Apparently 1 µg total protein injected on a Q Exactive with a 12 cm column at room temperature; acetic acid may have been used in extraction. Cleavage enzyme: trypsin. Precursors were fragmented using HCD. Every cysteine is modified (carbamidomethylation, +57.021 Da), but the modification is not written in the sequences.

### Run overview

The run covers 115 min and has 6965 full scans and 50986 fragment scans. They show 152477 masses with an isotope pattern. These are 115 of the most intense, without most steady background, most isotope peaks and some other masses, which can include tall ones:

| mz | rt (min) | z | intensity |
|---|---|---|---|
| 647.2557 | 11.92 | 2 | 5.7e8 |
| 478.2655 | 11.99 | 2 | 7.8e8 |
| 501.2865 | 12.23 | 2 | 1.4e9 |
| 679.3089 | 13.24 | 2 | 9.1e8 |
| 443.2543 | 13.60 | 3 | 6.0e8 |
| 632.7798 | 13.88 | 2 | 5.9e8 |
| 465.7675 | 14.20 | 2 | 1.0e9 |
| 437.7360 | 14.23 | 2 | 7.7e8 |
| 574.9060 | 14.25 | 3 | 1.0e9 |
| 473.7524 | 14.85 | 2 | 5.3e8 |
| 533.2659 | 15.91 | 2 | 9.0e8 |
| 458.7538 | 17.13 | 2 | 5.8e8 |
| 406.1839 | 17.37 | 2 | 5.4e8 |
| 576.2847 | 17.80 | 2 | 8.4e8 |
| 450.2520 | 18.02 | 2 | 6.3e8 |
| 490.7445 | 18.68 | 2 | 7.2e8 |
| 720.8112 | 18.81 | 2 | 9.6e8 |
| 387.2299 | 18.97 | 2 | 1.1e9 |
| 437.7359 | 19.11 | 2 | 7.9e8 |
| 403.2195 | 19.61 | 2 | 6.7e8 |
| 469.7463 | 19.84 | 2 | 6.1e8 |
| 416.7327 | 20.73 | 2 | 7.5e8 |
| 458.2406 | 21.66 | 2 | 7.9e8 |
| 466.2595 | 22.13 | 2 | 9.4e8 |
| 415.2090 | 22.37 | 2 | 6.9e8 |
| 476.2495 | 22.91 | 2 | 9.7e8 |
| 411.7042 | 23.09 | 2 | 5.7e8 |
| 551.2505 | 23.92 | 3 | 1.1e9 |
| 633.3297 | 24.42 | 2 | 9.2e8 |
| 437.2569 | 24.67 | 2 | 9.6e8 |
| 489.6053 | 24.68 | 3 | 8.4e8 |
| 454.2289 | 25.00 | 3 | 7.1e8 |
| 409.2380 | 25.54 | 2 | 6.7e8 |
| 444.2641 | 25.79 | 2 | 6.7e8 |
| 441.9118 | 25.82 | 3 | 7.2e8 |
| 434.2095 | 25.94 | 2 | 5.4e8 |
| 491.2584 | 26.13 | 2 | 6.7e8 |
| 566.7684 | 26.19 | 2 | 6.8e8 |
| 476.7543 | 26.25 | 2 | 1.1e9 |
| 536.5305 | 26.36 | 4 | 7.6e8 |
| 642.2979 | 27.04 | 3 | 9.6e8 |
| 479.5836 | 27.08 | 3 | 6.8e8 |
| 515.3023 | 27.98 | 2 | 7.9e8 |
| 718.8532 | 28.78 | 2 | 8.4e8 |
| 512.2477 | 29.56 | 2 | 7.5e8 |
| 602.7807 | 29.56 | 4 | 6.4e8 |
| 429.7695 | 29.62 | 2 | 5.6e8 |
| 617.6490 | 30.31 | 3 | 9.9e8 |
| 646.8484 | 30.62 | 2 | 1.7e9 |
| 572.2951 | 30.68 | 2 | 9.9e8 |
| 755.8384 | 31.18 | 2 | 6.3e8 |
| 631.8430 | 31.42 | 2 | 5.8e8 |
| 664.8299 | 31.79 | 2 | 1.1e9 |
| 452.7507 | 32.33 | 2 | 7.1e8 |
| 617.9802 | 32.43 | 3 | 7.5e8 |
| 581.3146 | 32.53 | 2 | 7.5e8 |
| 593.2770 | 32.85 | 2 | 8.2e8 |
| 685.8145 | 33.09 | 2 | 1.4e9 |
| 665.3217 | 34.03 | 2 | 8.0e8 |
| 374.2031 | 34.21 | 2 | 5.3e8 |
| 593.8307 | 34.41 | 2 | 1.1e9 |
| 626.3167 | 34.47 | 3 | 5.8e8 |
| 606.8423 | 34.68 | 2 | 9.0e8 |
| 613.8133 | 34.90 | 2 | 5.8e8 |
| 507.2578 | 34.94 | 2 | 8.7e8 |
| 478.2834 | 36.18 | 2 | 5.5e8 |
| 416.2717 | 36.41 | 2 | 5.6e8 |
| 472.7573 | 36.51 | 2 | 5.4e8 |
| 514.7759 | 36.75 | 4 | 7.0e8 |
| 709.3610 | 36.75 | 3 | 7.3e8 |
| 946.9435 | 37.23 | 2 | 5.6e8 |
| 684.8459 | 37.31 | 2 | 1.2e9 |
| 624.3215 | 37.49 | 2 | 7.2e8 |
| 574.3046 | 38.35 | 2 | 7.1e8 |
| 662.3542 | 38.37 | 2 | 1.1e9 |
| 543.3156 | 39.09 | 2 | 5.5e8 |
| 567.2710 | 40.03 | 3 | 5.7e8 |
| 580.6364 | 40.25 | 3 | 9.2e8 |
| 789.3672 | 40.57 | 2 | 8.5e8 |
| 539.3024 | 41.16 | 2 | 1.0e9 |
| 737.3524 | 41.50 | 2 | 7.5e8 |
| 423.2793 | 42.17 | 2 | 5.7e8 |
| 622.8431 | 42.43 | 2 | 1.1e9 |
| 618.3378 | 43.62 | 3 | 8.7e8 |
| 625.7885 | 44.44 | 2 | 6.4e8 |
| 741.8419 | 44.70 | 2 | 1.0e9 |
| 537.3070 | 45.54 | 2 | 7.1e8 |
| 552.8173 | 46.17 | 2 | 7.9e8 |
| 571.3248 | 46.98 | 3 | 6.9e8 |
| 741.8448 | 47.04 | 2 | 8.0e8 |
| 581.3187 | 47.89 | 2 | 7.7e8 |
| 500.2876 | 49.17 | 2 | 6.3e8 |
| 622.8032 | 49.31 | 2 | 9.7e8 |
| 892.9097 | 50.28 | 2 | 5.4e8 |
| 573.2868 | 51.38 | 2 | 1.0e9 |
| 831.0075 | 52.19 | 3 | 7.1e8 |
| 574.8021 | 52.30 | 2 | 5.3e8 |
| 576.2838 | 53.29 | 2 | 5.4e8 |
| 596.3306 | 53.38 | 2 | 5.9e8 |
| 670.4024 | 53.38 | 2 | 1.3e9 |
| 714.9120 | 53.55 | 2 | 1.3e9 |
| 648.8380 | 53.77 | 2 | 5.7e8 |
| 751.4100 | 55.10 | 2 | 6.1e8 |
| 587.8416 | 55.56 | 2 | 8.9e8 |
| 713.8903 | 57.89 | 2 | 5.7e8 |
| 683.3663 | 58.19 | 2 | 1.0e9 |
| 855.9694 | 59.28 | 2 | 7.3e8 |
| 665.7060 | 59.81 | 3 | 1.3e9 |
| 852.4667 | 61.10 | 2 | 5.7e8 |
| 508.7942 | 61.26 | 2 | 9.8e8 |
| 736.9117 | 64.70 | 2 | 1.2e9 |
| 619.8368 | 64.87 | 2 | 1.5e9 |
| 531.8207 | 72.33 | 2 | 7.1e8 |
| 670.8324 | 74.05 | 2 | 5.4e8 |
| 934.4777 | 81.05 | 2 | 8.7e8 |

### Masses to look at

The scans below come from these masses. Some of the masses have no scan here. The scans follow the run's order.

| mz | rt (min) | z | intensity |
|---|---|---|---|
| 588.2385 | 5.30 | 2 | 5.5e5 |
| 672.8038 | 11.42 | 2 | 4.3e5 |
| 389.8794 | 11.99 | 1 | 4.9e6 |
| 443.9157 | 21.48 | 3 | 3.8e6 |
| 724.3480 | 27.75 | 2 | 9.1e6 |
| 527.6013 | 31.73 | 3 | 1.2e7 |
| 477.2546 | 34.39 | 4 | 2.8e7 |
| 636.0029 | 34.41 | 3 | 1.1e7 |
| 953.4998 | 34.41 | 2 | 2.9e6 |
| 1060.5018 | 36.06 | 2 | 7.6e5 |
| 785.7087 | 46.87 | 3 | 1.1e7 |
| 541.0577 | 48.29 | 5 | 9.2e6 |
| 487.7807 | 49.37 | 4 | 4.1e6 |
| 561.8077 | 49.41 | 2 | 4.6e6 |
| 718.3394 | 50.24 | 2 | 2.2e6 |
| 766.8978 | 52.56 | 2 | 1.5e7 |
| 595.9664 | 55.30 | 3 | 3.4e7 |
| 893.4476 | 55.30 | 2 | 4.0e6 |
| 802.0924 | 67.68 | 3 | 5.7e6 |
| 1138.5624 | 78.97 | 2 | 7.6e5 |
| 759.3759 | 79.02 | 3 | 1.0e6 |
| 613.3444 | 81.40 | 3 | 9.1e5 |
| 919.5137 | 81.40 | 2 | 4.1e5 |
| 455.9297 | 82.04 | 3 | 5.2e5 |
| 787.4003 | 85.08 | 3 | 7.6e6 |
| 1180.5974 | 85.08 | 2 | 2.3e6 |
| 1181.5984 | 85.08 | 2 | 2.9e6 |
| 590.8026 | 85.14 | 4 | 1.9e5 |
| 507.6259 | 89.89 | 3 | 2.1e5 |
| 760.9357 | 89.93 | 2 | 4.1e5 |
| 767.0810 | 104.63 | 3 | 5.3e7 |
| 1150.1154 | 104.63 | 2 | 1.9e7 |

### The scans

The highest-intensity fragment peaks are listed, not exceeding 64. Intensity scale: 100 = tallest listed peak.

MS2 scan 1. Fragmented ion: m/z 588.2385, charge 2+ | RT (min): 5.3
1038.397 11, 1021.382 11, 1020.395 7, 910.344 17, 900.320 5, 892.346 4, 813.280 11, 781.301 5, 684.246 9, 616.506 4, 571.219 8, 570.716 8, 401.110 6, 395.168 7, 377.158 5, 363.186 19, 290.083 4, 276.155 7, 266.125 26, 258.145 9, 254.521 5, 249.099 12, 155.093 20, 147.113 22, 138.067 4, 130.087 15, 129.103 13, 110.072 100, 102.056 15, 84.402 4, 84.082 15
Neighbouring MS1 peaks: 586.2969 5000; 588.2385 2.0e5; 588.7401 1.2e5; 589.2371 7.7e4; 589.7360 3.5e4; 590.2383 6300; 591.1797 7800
Assignment: HQECEESEK
Certainty: 0.99
Explained peaks:
84.082: Imm-K-NH3
102.056: Imm-E
110.072: Imm-H
129.103: y1-H2O
130.087: y1-NH3
147.113: y1
249.099: b2-NH3
258.145: y2-H2O
266.125: b2
276.155: y2
290.083: internal EC
363.186: y3
377.158: b3-H2O
395.168: b3
684.246: b5
781.301: y6
813.280: b6
892.346: y7-H2O
900.320: b7
910.344: y7
1020.395: y8-H2O
1021.382: y8-NH3
1038.397: y8

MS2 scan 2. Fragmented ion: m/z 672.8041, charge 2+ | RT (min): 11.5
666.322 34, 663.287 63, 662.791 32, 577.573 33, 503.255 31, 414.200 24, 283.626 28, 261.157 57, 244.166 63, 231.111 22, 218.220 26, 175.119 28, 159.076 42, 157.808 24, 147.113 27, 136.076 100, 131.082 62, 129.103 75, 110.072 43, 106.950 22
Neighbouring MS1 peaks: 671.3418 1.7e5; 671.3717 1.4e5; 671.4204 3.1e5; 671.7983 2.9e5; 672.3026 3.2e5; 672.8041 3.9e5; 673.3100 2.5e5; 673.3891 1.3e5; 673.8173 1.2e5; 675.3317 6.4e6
Assignment: SAGGYNQYNQNK picked at isotope +1
Certainty: 0.90
Explained peaks:
129.103: y1-H2O
131.082: a2
136.076: Imm-Y
147.113: y1
159.076: b2
261.157: y2
503.255: y4
666.322: y5

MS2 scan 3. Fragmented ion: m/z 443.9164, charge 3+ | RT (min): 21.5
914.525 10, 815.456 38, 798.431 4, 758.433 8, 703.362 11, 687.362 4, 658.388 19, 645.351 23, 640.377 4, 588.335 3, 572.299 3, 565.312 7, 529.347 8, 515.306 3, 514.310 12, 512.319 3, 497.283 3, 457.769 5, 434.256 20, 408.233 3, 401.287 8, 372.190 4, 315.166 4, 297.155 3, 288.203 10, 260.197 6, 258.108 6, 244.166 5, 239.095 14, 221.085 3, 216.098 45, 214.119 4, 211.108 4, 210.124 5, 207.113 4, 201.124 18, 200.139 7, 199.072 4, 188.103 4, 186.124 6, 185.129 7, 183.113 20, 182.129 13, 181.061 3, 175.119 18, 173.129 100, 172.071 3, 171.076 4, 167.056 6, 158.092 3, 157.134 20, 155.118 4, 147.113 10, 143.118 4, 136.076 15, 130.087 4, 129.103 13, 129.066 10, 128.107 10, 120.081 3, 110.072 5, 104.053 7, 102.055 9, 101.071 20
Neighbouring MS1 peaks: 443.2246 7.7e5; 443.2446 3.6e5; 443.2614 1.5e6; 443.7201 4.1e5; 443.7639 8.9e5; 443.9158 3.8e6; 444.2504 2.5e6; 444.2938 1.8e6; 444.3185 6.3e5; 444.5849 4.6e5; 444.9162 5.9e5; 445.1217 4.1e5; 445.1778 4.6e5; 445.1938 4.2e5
Assignment: TVTNVGLMNRPK
Certainty: 0.99
Explained peaks:
104.053: Imm-M
129.103: y1-H2O
130.087: y1-NH3
147.113: y1
173.129: a2
183.113: b2-H2O
186.124: internal NV-CO
188.103: internal TN-CO
201.124: b2
214.119: internal NV
216.098: internal TN
244.166: y2
297.155: internal VTN-H2O
315.166: internal VTN
372.190: internal TNVG
408.233: y7²⁺
457.769: y8²⁺
497.283: y4-NH3
514.310: y4
565.312: y10²⁺
572.299: b6
645.351: y5
758.433: y6
815.456: y7
914.525: y8

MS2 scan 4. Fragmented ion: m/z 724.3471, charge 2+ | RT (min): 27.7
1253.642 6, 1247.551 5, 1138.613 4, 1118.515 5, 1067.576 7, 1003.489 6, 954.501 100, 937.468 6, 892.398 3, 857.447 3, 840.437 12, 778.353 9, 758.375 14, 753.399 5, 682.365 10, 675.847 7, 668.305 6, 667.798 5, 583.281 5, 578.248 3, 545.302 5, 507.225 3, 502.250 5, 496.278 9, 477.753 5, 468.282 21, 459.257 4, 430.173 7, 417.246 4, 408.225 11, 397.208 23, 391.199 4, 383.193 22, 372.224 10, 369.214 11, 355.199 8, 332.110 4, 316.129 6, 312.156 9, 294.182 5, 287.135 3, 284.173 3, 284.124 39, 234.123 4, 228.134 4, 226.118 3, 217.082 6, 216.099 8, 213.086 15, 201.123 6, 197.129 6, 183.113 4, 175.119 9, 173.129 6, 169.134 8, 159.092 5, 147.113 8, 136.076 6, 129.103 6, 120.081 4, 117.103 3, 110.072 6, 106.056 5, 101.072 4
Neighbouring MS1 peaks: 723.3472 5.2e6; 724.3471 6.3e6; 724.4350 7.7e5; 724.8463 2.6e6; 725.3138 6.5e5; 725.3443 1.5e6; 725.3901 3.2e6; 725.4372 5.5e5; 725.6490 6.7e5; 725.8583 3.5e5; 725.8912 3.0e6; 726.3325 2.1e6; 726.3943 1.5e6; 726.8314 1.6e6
Assignment: LSEDYSAHQIER
Certainty: 0.99
Explained peaks:
101.072: Imm-Q
110.072: Imm-H
136.076: Imm-Y
173.129: a2
175.119: y1
183.113: b2-H2O
201.123: b2
287.135: y2-NH3
312.156: b3-H2O
417.246: y3
502.250: y8²⁺
507.225: b9-H2O²⁺
545.302: y4
667.798: y11²⁺
668.305: y11²⁺+i
682.365: y5
753.399: y6
840.437: y7
1003.489: y8
1118.515: y9
1247.551: y10

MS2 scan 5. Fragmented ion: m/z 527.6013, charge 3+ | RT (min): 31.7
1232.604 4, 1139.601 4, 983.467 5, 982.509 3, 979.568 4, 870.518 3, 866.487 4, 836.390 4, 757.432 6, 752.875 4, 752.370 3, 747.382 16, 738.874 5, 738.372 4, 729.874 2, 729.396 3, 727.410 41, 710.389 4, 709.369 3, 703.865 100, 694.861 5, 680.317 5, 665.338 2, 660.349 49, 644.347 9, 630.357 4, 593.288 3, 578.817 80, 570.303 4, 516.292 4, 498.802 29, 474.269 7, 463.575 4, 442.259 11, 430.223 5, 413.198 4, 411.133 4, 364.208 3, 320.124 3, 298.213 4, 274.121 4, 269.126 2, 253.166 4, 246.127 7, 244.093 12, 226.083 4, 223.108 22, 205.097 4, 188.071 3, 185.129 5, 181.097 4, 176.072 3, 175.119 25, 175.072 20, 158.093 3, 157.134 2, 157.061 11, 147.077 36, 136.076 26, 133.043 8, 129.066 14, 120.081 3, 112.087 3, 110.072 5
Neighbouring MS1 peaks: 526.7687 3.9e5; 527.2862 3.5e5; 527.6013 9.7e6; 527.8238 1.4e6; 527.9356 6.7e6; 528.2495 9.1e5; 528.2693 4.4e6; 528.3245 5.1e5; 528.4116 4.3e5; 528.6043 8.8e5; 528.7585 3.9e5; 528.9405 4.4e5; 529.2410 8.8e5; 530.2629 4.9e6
Assignment: no confident match

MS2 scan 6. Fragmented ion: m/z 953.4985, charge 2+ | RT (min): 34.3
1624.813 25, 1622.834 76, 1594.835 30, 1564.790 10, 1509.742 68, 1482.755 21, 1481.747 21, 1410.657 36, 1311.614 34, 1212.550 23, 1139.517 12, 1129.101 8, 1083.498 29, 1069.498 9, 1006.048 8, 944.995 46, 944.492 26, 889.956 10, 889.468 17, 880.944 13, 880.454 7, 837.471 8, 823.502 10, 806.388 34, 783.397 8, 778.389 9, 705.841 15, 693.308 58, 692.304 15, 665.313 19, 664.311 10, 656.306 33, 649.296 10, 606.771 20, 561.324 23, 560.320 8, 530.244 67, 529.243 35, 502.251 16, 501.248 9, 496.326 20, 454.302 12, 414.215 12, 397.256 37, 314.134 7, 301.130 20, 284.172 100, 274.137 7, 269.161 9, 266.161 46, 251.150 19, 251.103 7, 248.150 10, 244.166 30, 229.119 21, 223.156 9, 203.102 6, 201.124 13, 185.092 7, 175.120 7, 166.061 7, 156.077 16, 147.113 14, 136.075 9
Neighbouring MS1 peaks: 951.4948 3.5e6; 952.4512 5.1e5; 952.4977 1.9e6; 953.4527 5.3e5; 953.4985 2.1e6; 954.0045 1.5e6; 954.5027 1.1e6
Assignment: EVIPDREEDEVVVIHK
Certainty: 0.99
Explained peaks:
147.113: y1
201.124: a2
223.156: internal IH-CO
229.119: b2
251.150: internal IH
266.161: y2-H2O
284.172: y2
397.256: y3
496.326: y4
606.771: b10²⁺
656.306: b11²⁺
705.841: b12²⁺
823.502: y7
880.454: b15²⁺
944.492: precursor-H2O²⁺
944.995: precursor-NH3²⁺
1083.498: b9
1212.550: b10
1311.614: b11
1410.657: b12
1481.747: a13
1482.755: a13+i
1509.742: b13
1564.790: y13
1594.835: a14
1622.834: b14

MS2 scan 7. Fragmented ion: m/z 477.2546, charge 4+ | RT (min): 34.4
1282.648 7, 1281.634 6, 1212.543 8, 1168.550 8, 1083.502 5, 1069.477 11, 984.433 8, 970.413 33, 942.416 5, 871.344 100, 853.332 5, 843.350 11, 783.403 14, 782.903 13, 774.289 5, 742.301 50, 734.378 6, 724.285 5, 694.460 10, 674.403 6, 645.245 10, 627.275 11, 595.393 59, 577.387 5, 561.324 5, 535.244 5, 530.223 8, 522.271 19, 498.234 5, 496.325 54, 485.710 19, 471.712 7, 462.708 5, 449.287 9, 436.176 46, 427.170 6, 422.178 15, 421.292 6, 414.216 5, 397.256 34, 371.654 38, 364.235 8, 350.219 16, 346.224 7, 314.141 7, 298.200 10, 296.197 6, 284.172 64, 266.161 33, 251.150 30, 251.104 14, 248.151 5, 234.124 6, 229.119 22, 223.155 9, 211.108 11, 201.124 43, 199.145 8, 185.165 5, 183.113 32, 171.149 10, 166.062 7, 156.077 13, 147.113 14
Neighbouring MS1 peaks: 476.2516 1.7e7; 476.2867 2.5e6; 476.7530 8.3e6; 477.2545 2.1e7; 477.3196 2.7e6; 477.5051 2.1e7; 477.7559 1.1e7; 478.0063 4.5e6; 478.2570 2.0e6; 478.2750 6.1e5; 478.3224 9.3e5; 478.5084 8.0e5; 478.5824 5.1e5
The same neutral mass as scan 6, at another charge and at about the same time. Recurring here: scan 6's b2, b9, b10, y1, y2, y3 and y4.
Assignment: EVIPDREEDEVVVIHK
Certainty: 0.99
Explained peaks:
147.113: y1
201.124: a2
211.108: b2-H2O
229.119: b2
266.161: y2-H2O
284.172: y2
298.200: y5²⁺
350.219: internal VIH
397.256: y3
449.287: internal VVIH
496.325: y4
498.234: internal PDRE
522.271: y13³⁺
530.223: internal DREE
595.393: y5
627.275: internal PDREE
694.460: y6
734.378: y12²⁺
742.301: internal PDREED
782.903: y13²⁺
783.403: y13²⁺+i
1083.502: b9
1212.543: b10

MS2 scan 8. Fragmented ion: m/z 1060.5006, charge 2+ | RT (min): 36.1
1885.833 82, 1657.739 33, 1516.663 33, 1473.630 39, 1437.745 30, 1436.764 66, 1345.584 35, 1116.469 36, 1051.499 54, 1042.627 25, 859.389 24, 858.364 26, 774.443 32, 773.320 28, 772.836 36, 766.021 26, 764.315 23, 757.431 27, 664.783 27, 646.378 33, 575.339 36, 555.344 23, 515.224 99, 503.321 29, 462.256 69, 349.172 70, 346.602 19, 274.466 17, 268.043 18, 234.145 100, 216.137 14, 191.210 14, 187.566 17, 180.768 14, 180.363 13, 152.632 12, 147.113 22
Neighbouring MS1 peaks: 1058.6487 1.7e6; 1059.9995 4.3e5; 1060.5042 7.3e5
Assignment: unknown

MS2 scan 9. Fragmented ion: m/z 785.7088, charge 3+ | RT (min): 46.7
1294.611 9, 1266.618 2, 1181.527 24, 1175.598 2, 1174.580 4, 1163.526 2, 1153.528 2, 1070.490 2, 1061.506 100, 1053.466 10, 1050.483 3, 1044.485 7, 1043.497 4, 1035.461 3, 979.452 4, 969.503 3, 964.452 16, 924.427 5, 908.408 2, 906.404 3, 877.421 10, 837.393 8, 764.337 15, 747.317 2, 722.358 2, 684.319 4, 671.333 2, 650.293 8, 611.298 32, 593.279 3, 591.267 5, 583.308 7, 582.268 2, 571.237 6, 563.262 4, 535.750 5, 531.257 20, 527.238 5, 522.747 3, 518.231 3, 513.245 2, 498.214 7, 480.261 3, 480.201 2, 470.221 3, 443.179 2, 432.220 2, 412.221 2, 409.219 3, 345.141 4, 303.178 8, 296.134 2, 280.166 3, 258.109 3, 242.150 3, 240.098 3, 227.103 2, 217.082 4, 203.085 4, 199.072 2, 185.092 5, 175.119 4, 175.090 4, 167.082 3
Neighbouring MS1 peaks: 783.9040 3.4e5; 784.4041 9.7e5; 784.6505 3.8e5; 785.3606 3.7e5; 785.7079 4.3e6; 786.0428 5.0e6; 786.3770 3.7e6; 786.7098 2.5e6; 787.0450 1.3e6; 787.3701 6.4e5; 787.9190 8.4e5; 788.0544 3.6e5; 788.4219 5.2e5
Assignment: MAASHLPESEQIPSLNSMEQR
Certainty: 0.99
Explained peaks:
167.082: internal PS-H2O
175.090: a2
175.119: y1
185.092: internal PS
199.072: internal ES-H2O
203.085: b2
217.082: internal ES
227.103: internal PE
240.098: internal EQ-H2O
242.150: internal QI
258.109: internal EQ
296.134: internal ASH
303.178: y2
345.141: internal SEQ
409.219: internal ASHL
412.221: internal PSLN
432.220: y3
443.179: internal PESE
470.221: a5
480.201: b5-H2O
498.214: b5
518.231: b10-H2O²⁺
522.747: y9-NH3²⁺
527.238: b10²⁺
531.257: y9²⁺
563.262: y4
571.237: internal PESEQ
582.268: b11-H2O²⁺
591.267: b11²⁺
611.298: b6
650.293: y5
684.319: internal PESEQI
747.317: y6-NH3
764.337: y6
837.393: b8
877.421: y7
924.427: b9
964.452: y8
1035.461: b10-H2O
1043.497: y9-H2O
1044.485: y9-NH3
1053.466: b10
1061.506: y9
1153.528: a11
1163.526: b11-H2O
1174.580: y10
1181.527: b11
1266.618: a12
1294.611: b12

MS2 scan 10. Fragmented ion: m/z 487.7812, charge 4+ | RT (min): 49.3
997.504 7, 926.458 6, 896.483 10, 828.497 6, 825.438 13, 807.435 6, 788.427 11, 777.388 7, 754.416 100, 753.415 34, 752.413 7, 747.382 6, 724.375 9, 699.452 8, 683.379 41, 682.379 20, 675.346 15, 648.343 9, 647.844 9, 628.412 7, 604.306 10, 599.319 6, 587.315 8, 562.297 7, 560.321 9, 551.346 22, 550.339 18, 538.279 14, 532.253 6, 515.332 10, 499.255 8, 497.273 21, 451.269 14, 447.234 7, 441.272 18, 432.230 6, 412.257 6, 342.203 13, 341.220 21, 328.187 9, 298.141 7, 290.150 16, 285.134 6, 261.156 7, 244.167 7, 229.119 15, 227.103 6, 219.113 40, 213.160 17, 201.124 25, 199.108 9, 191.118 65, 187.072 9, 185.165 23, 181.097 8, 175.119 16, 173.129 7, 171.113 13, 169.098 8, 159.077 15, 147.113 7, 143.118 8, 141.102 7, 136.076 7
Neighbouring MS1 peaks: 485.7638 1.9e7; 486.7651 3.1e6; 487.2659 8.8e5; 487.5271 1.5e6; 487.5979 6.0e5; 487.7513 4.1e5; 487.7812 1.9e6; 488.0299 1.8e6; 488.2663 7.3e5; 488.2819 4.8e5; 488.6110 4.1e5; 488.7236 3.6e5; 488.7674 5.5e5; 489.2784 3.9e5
Assignment: not identified

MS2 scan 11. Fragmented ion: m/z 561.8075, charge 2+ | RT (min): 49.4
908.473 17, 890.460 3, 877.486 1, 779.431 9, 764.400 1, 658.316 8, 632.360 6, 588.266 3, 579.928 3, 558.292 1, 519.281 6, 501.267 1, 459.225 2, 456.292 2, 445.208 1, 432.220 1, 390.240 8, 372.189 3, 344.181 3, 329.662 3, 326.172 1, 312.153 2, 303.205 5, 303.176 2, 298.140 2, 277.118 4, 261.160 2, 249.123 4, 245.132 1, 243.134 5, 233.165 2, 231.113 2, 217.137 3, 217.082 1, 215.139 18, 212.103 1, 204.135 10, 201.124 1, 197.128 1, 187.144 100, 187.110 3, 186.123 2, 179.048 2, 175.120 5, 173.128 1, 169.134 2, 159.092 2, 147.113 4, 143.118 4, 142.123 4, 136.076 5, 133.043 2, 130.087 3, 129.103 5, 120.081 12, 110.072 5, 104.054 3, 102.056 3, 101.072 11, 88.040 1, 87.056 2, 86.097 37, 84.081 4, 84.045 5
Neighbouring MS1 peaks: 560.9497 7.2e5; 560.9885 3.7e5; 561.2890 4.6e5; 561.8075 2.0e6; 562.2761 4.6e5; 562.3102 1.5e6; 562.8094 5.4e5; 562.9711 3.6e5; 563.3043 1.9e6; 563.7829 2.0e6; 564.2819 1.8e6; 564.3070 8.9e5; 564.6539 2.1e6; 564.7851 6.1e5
Assignment: TIEFLESVGK
Certainty: 0.99
Explained peaks:
84.045: Imm-E-H2O
84.081: Imm-K-NH3
86.097: Imm-L/I
102.056: Imm-E
120.081: Imm-F
129.103: y1-H2O
130.087: y1-NH3
147.113: y1
186.123: y2-H2O
187.110: y2-NH3
187.144: a2
197.128: b2-H2O
204.135: y2
215.139: b2
217.082: internal ES
233.165: internal FL-CO
243.134: internal IE
249.123: internal EF-CO
261.160: internal FL
277.118: internal EF
303.205: y3
326.172: b3-H2O
344.181: b3
390.240: y4
501.267: y5-H2O
519.281: y5
632.360: y6
779.431: y7
890.460: y8-H2O
908.473: y8

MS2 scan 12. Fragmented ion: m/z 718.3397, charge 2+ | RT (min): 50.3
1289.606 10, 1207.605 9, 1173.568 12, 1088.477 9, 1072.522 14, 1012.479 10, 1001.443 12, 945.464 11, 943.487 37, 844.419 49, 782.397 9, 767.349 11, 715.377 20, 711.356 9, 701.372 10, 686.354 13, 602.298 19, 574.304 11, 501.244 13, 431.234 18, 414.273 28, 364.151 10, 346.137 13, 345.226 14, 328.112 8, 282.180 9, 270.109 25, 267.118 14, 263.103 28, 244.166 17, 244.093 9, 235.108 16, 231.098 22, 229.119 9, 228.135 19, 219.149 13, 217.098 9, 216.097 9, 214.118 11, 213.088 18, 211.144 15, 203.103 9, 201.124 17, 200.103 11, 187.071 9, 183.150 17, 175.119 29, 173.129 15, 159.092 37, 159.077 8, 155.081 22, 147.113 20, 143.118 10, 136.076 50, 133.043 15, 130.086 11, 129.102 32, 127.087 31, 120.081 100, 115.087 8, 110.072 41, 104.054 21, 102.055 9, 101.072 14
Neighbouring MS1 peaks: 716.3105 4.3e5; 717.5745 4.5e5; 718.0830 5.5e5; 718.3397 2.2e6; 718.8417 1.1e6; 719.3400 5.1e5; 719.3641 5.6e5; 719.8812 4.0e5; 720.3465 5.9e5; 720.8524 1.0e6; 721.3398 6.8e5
Assignment: FDTEVELTYYR
Certainty: 0.99
Explained peaks:
102.055: Imm-E
120.081: Imm-F
136.076: Imm-Y
175.119: y1
235.108: a2
263.103: b2
346.137: b3-H2O
364.151: b3
501.244: y3
602.298: y4
715.377: y5
844.419: y6
943.487: y7
1072.522: y8
1173.568: y9

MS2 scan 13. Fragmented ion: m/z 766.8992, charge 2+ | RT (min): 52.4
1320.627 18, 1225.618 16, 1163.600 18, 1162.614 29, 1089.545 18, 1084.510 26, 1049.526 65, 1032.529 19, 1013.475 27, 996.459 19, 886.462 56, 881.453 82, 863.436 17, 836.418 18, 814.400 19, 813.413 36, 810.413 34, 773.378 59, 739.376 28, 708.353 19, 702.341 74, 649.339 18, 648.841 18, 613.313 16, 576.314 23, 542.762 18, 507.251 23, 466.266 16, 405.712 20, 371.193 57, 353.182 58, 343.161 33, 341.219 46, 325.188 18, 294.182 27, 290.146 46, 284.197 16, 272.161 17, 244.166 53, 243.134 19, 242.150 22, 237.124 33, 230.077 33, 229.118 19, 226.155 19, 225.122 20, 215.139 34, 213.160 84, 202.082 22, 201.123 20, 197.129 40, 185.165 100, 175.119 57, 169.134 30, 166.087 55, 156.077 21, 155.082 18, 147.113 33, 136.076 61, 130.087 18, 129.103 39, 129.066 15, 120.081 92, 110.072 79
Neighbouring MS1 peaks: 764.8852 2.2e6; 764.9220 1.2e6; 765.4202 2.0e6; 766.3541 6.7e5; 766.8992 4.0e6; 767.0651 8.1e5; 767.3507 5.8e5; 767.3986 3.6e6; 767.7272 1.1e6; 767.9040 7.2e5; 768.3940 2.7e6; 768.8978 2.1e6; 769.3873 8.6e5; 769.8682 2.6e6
Assignment: EIQIYLAPTVDDR
Certainty: 0.90
Explained peaks:
136.076: Imm-Y
175.119: y1
215.139: a2
225.122: b2-H2O
243.134: b2
290.146: y2
343.161: y6-NH3²⁺
353.182: b3-H2O
371.193: b3
466.266: b4-H2O
702.341: y6
773.378: y7
886.462: y8
1049.526: y9
1162.614: y10

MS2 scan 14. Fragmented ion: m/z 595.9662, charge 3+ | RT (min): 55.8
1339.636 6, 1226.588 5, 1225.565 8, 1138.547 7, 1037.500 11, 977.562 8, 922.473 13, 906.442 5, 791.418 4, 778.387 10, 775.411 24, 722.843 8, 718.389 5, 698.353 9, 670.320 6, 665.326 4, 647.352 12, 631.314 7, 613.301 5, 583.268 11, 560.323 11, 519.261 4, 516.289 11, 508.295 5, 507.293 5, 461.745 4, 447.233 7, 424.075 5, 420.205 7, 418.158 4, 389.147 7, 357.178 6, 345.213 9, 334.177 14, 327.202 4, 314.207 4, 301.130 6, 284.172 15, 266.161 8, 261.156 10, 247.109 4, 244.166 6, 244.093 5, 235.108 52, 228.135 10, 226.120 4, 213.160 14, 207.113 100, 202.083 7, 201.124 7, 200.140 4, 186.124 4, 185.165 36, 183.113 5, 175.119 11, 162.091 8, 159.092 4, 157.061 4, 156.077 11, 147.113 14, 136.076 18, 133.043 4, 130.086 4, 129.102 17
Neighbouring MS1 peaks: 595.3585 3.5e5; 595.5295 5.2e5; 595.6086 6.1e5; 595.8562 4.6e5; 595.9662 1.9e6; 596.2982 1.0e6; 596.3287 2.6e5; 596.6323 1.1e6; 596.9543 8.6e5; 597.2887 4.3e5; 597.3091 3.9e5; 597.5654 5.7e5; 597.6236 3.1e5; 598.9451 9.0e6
Assignment: SFVINSTDFGASLYHK
Certainty: 0.99
Explained peaks:
129.102: y1-H2O
130.086: y1-NH3
136.076: Imm-Y
147.113: y1
183.113: internal SL-H2O
185.165: internal VI-CO
200.140: internal IN-CO
201.124: internal SL
202.083: internal NS
207.113: a2
213.160: internal VI
228.135: internal IN
235.108: b2
266.161: y2-H2O
284.172: y2
301.130: internal YH
327.202: internal VIN
334.177: b3
418.158: internal NSTD
447.233: y3
461.745: y8²⁺
519.261: y9²⁺
560.323: y4
613.301: y11²⁺
631.314: b6-NH3
647.352: y5
670.320: y12²⁺
718.389: y6
775.411: y7
922.473: y8
1037.500: y9
1138.547: y10
1225.565: y11
1226.588: b12
1339.636: b13

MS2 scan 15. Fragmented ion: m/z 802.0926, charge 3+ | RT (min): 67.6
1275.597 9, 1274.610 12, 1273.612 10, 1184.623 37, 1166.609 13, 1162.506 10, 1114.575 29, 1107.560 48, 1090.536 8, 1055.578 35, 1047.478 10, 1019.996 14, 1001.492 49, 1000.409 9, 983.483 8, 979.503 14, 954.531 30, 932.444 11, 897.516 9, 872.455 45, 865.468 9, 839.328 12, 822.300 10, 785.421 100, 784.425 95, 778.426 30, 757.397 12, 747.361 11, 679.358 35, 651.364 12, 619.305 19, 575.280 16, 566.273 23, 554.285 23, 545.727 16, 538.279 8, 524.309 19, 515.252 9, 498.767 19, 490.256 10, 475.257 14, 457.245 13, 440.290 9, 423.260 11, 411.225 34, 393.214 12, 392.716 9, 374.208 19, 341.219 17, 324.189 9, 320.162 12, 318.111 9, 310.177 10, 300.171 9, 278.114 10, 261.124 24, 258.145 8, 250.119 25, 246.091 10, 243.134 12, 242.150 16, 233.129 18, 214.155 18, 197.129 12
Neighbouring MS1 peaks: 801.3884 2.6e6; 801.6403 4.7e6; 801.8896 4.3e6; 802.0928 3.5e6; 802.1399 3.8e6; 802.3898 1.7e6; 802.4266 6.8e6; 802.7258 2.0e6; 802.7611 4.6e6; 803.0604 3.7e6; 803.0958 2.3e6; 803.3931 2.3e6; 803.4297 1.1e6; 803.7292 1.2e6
Assignment: LWEHIVSNQIETGLPYITYK
Certainty: 0.99
Explained peaks:
233.129: internal PY-CO
243.134: internal IE
261.124: internal PY
300.171: b2
310.177: y2
374.208: internal LPY
392.716: y6²⁺
393.214: y3-H2O
411.225: y3
475.257: internal PYIT
490.256: b8²⁺
524.309: y4
538.279: a4
554.285: b9²⁺
566.273: b4
651.364: a5
679.358: b5
778.426: b6
784.425: y6
897.516: y7
954.531: y8
979.503: b8
1055.578: y9
1090.536: b9-NH3
1107.560: b9
1166.609: y10-H2O
1184.623: y10
Probably mixed in: QLVVMGEMNYGENTIHININGQQSQEQK (4+), giving b2 242.150, b3 341.219, b4 440.290, y5 619.305, y6 747.361, b7 757.397, y8 932.444, y11 1273.612

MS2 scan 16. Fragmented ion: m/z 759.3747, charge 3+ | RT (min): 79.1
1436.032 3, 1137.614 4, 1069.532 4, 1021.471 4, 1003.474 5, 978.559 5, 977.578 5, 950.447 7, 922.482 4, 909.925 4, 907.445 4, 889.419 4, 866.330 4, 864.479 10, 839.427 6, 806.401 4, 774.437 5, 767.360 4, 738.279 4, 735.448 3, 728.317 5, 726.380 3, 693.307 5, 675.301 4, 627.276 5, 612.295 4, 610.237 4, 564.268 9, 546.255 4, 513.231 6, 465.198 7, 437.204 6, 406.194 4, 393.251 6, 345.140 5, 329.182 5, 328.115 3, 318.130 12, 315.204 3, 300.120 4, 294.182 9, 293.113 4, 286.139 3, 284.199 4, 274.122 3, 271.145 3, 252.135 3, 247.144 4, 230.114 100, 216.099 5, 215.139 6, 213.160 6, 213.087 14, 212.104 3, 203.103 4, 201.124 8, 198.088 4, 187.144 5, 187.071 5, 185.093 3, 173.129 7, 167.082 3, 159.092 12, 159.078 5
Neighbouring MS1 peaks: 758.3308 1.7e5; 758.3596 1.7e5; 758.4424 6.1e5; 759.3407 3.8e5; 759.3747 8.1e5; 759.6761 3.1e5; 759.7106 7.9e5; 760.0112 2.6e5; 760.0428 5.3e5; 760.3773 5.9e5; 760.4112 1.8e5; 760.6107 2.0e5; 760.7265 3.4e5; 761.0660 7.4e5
Assignment: TTDFVELTNPATNEVIAMVPN
Certainty: 0.99
Explained peaks:
185.093: b2-H2O
187.144: internal LT-CO
198.088: internal TN-H2O
203.103: b2
212.104: y2-H2O
213.087: y2-NH3
213.160: internal VI
215.139: internal LT
216.099: internal TN
230.114: y2
247.144: internal FV
284.199: internal VIA
300.120: b3-H2O
318.130: b3
329.182: y3
345.140: internal TNE
437.204: a4
465.198: b4
513.231: internal PATNE
546.255: b5-H2O
564.268: b5
612.295: internal PATNEV
675.301: b6-H2O
693.307: b6
726.380: y7-NH3
806.401: b7
907.445: b8
1003.474: b9-H2O
1069.532: y10-H2O

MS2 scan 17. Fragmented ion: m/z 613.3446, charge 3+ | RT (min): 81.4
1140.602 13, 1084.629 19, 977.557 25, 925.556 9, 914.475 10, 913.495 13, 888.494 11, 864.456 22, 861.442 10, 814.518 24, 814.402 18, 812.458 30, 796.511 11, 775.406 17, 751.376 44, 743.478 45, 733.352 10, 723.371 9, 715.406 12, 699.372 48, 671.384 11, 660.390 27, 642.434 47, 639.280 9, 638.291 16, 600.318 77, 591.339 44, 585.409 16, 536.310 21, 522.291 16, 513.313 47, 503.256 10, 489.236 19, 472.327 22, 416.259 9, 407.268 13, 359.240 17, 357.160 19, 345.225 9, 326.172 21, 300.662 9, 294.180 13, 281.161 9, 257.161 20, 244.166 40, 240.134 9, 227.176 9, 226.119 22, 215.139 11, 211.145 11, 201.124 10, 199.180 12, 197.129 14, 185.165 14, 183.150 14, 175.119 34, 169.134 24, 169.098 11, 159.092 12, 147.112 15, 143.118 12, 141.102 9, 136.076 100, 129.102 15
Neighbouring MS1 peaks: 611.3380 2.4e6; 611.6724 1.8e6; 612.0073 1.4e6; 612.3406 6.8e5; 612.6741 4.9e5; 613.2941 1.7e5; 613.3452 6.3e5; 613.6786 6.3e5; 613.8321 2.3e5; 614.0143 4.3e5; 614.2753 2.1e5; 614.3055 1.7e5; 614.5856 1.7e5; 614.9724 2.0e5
Assignment: PLPVEYLLVDVPAGMPK
Certainty: 0.99
Explained peaks:
129.102: y1-H2O
136.076: Imm-Y
147.112: y1
183.150: a2
211.145: b2
226.119: internal PAG
244.166: y2
300.662: y6²⁺
326.172: internal PVE
357.160: internal PAGM
407.268: b4
489.236: internal PVEY
536.310: b5
600.318: y6
699.372: b6
715.406: internal PVEYLL
812.458: b7
814.402: y8
913.495: y9
925.556: b8

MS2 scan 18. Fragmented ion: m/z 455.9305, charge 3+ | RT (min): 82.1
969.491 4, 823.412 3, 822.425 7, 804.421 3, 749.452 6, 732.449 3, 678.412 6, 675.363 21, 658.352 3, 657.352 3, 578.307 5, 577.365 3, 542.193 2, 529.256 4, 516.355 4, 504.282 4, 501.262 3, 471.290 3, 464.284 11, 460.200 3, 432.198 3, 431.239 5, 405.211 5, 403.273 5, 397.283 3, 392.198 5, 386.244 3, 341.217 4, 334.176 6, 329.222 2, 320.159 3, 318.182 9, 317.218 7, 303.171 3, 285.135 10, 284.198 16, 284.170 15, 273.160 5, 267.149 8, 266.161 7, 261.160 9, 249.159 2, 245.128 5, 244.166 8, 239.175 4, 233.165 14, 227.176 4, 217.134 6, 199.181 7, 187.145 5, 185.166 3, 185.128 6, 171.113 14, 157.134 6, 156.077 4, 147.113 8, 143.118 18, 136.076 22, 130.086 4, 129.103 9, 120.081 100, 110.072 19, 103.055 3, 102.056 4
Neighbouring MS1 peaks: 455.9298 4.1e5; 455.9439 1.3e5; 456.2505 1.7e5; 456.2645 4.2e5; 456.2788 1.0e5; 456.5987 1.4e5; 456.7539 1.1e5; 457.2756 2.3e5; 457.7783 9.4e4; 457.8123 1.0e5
Assignment: LGILFFPFFHK
Certainty: 0.99
Explained peaks:
110.072: Imm-H
120.081: Imm-F
129.103: y1-H2O
130.086: y1-NH3
143.118: a2
147.113: y1
171.113: b2
199.181: internal IL-CO
217.134: internal FP-CO
227.176: internal IL
233.165: internal LF-CO
245.128: internal FP
261.160: internal LF
266.161: y2-H2O
267.149: y2-NH3
284.170: y2
284.198: b3
285.135: internal FH
392.198: internal FFP
397.283: b4
431.239: y3
529.256: internal PFFH
578.307: y4
675.363: y5
822.425: y6
969.491: y7

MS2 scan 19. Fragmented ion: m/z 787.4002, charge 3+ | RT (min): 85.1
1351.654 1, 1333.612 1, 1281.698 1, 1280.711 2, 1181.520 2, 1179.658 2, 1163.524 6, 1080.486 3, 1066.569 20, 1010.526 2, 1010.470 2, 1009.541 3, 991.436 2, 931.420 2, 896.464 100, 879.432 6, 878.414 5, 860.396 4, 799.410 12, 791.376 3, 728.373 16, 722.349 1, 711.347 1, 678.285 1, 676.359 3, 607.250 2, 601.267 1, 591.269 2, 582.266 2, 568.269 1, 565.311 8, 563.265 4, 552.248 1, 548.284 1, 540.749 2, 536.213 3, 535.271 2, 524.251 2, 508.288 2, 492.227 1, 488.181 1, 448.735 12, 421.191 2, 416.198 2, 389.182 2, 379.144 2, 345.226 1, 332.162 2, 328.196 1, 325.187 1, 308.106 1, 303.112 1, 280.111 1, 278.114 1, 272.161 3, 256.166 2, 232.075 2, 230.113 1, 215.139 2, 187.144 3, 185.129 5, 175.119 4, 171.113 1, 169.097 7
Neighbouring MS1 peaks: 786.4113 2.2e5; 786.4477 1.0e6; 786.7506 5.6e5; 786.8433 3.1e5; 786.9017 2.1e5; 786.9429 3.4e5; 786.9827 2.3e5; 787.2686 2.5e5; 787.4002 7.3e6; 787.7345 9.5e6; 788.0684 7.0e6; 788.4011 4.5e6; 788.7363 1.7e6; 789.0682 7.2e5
Assignment: LAACFLDSMATLGIPAYGYGLR
Certainty: 0.99
Explained peaks:
169.097: internal PA
171.113: internal LG
175.119: y1
185.129: b2
187.144: internal TL-CO
215.139: internal TL
232.075: internal AC
256.166: b3
272.161: internal TLG
278.114: internal GYG
280.111: internal CF-CO
303.112: internal AAC
308.106: internal CF
328.196: y3-NH3
332.162: internal PAY
345.226: y3
379.144: internal ACF
389.182: internal PAYG
416.198: b4
421.191: internal CFL
448.735: y8²⁺
492.227: internal ACFL
508.288: y4
535.271: a5
548.284: y5-NH3
552.248: internal PAYGY
563.265: b5
565.311: y5
711.347: y6-NH3
728.373: y6
791.376: b7
799.410: y7
860.396: b8-H2O
878.414: b8
879.432: y8-NH3
896.464: y8
991.436: b9-H2O
1009.541: y9
1066.569: y10
1080.486: b10
1163.524: b11-H2O
1179.658: y11
1280.711: y12

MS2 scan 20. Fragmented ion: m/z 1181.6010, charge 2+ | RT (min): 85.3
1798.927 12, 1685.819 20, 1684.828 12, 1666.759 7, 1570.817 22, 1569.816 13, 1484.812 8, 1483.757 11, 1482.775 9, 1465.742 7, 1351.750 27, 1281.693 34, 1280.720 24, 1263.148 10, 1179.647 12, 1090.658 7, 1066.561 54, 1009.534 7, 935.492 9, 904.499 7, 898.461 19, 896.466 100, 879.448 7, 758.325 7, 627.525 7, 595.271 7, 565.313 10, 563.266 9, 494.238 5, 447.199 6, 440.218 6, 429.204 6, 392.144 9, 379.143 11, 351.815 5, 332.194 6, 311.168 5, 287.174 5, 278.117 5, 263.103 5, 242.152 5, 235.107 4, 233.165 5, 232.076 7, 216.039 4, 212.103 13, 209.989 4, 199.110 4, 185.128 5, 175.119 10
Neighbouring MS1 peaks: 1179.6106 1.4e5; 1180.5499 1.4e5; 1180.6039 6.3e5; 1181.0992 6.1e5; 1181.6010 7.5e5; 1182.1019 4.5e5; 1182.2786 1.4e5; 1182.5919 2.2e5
Assignment: LAACFLDSMATLGIPAYGYGLR picked at isotope +2
Certainty: 0.99
Explained peaks:
175.119: y1
185.128: b2
232.076: internal AC
235.107: internal AY
278.117: internal GYG
379.143: internal ACF
563.266: b5
565.313: y5
879.448: y8-NH3
896.466: y8
1009.534: y9
1066.561: y10
1179.647: y11
1280.720: y12
1351.750: y13
1465.742: y14-NH3
1482.775: y14
1569.816: y15
1570.817: y15+i
1684.828: y16
1685.819: y16+i

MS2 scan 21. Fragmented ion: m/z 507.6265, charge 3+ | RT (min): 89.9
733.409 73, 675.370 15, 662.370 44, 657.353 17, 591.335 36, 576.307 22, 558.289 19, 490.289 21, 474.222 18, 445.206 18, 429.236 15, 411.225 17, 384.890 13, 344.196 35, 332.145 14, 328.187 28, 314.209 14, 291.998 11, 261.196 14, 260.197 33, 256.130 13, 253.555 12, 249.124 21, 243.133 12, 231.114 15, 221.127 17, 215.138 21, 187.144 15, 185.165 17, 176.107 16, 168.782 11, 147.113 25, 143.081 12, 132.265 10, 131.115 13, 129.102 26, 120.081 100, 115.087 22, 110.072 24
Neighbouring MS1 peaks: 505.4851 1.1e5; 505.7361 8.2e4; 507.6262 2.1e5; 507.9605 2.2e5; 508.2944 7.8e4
Assignment: FTLVDVIAATTELK
Certainty: 0.99
Explained peaks:
115.087: internal AA-CO
120.081: Imm-F
129.102: y1-H2O
143.081: internal AA
147.113: y1
187.144: internal TL-CO
215.138: internal TL
221.127: a2
231.114: b2-H2O
243.133: internal EL
249.124: b2
260.197: y2
314.209: internal TLV
328.187: internal LVD
332.145: internal TTE
344.196: b3-H2O
429.236: internal TLVD
490.289: y4
558.289: b5-H2O
576.307: b5
591.335: y5
657.353: b6-H2O
662.370: y6
675.370: b6
733.409: y7

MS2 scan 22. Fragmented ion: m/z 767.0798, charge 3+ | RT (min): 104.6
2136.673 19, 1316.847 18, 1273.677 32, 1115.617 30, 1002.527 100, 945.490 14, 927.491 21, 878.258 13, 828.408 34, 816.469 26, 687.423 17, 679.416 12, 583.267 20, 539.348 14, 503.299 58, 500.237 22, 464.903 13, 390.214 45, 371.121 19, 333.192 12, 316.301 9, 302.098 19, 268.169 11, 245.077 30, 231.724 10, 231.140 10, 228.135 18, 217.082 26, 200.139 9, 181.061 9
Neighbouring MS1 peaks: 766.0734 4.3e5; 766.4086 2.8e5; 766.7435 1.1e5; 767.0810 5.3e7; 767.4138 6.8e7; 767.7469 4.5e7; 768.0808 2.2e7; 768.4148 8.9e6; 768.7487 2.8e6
Assignment: DEGSVLVQVVSAIGEEAILGWK
Certainty: 0.99
Explained peaks:
200.139: internal VQ-CO
217.082: a2
228.135: internal VQ
245.077: b2
302.098: b3
333.192: y2
371.121: b4-H2O
390.214: y3
503.299: y4
583.267: b6-H2O
687.423: y6
816.469: y7
828.408: b8
927.491: b9
945.490: y8
1002.527: y9
1115.617: y10
1273.677: y12

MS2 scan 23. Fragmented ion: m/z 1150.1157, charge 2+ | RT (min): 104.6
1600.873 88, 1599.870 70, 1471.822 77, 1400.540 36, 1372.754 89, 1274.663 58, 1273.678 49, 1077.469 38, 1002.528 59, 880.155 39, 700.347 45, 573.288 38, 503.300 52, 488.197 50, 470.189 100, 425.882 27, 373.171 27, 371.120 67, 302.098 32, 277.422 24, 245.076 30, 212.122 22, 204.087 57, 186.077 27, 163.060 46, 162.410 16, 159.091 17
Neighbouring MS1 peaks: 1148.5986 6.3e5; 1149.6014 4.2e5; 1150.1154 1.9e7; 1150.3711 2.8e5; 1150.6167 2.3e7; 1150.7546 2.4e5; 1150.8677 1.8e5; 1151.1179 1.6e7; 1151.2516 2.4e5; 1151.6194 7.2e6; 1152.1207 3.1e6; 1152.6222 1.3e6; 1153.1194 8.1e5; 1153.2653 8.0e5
The same neutral mass as scan 22, at another charge and at about the same time. Shared peaks include that scan's b2, b3, y4, y9 and y12.
Assignment: DEGSVLVQVVSAIGEEAILGWK
Certainty: 0.90
Explained peaks:
159.091: Imm-W
245.076: b2
302.098: b3
371.120: b4-H2O
373.171: internal EGSV
470.189: b5-H2O
488.197: b5
503.300: y4
700.347: b7
1002.528: y9
1273.678: y12
1372.754: y13
1471.822: y14
1599.870: y15
1600.873: y15+i

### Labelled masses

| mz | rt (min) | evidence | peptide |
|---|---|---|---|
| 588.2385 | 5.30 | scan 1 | HQECEESEK |
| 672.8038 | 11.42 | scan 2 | SAGGYNQYNQNK picked at isotope +1 |
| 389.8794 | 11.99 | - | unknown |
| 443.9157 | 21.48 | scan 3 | TVTNVGLMNRPK |
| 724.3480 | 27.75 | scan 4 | LSEDYSAHQIER |
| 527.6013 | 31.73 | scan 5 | unknown |
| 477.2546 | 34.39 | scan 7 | EVIPDREEDEVVVIHK |
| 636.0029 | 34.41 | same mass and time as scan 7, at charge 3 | EVIPDREEDEVVVIHK |
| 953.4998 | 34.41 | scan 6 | EVIPDREEDEVVVIHK |
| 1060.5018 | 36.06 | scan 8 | unknown |
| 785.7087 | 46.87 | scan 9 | MAASHLPESEQIPSLNSMEQR |
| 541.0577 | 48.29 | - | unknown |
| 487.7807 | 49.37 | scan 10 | unknown |
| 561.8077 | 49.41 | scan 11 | TIEFLESVGK |
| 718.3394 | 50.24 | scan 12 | FDTEVELTYYR |
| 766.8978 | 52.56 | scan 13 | EIQIYLAPTVDDR |
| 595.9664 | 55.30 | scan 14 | SFVINSTDFGASLYHK |
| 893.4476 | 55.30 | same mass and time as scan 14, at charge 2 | SFVINSTDFGASLYHK |
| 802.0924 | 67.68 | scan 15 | LWEHIVSNQIETGLPYITYK |
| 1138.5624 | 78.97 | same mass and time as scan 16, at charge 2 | TTDFVELTNPATNEVIAMVPN |
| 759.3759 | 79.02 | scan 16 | TTDFVELTNPATNEVIAMVPN |
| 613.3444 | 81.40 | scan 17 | PLPVEYLLVDVPAGMPK |
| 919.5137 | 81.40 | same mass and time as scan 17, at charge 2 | PLPVEYLLVDVPAGMPK |
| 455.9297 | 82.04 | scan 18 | LGILFFPFFHK |
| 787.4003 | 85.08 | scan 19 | LAACFLDSMATLGIPAYGYGLR |
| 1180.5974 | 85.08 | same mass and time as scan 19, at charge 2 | LAACFLDSMATLGIPAYGYGLR |
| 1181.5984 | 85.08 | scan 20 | LAACFLDSMATLGIPAYGYGLR picked at isotope +2 |
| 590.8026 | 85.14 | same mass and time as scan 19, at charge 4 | LAACFLDSMATLGIPAYGYGLR |
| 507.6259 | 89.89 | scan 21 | FTLVDVIAATTELK |
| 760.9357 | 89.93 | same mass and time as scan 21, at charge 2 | FTLVDVIAATTELK |
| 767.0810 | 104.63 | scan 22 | DEGSVLVQVVSAIGEEAILGWK |
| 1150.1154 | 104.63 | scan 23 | DEGSVLVQVVSAIGEEAILGWK |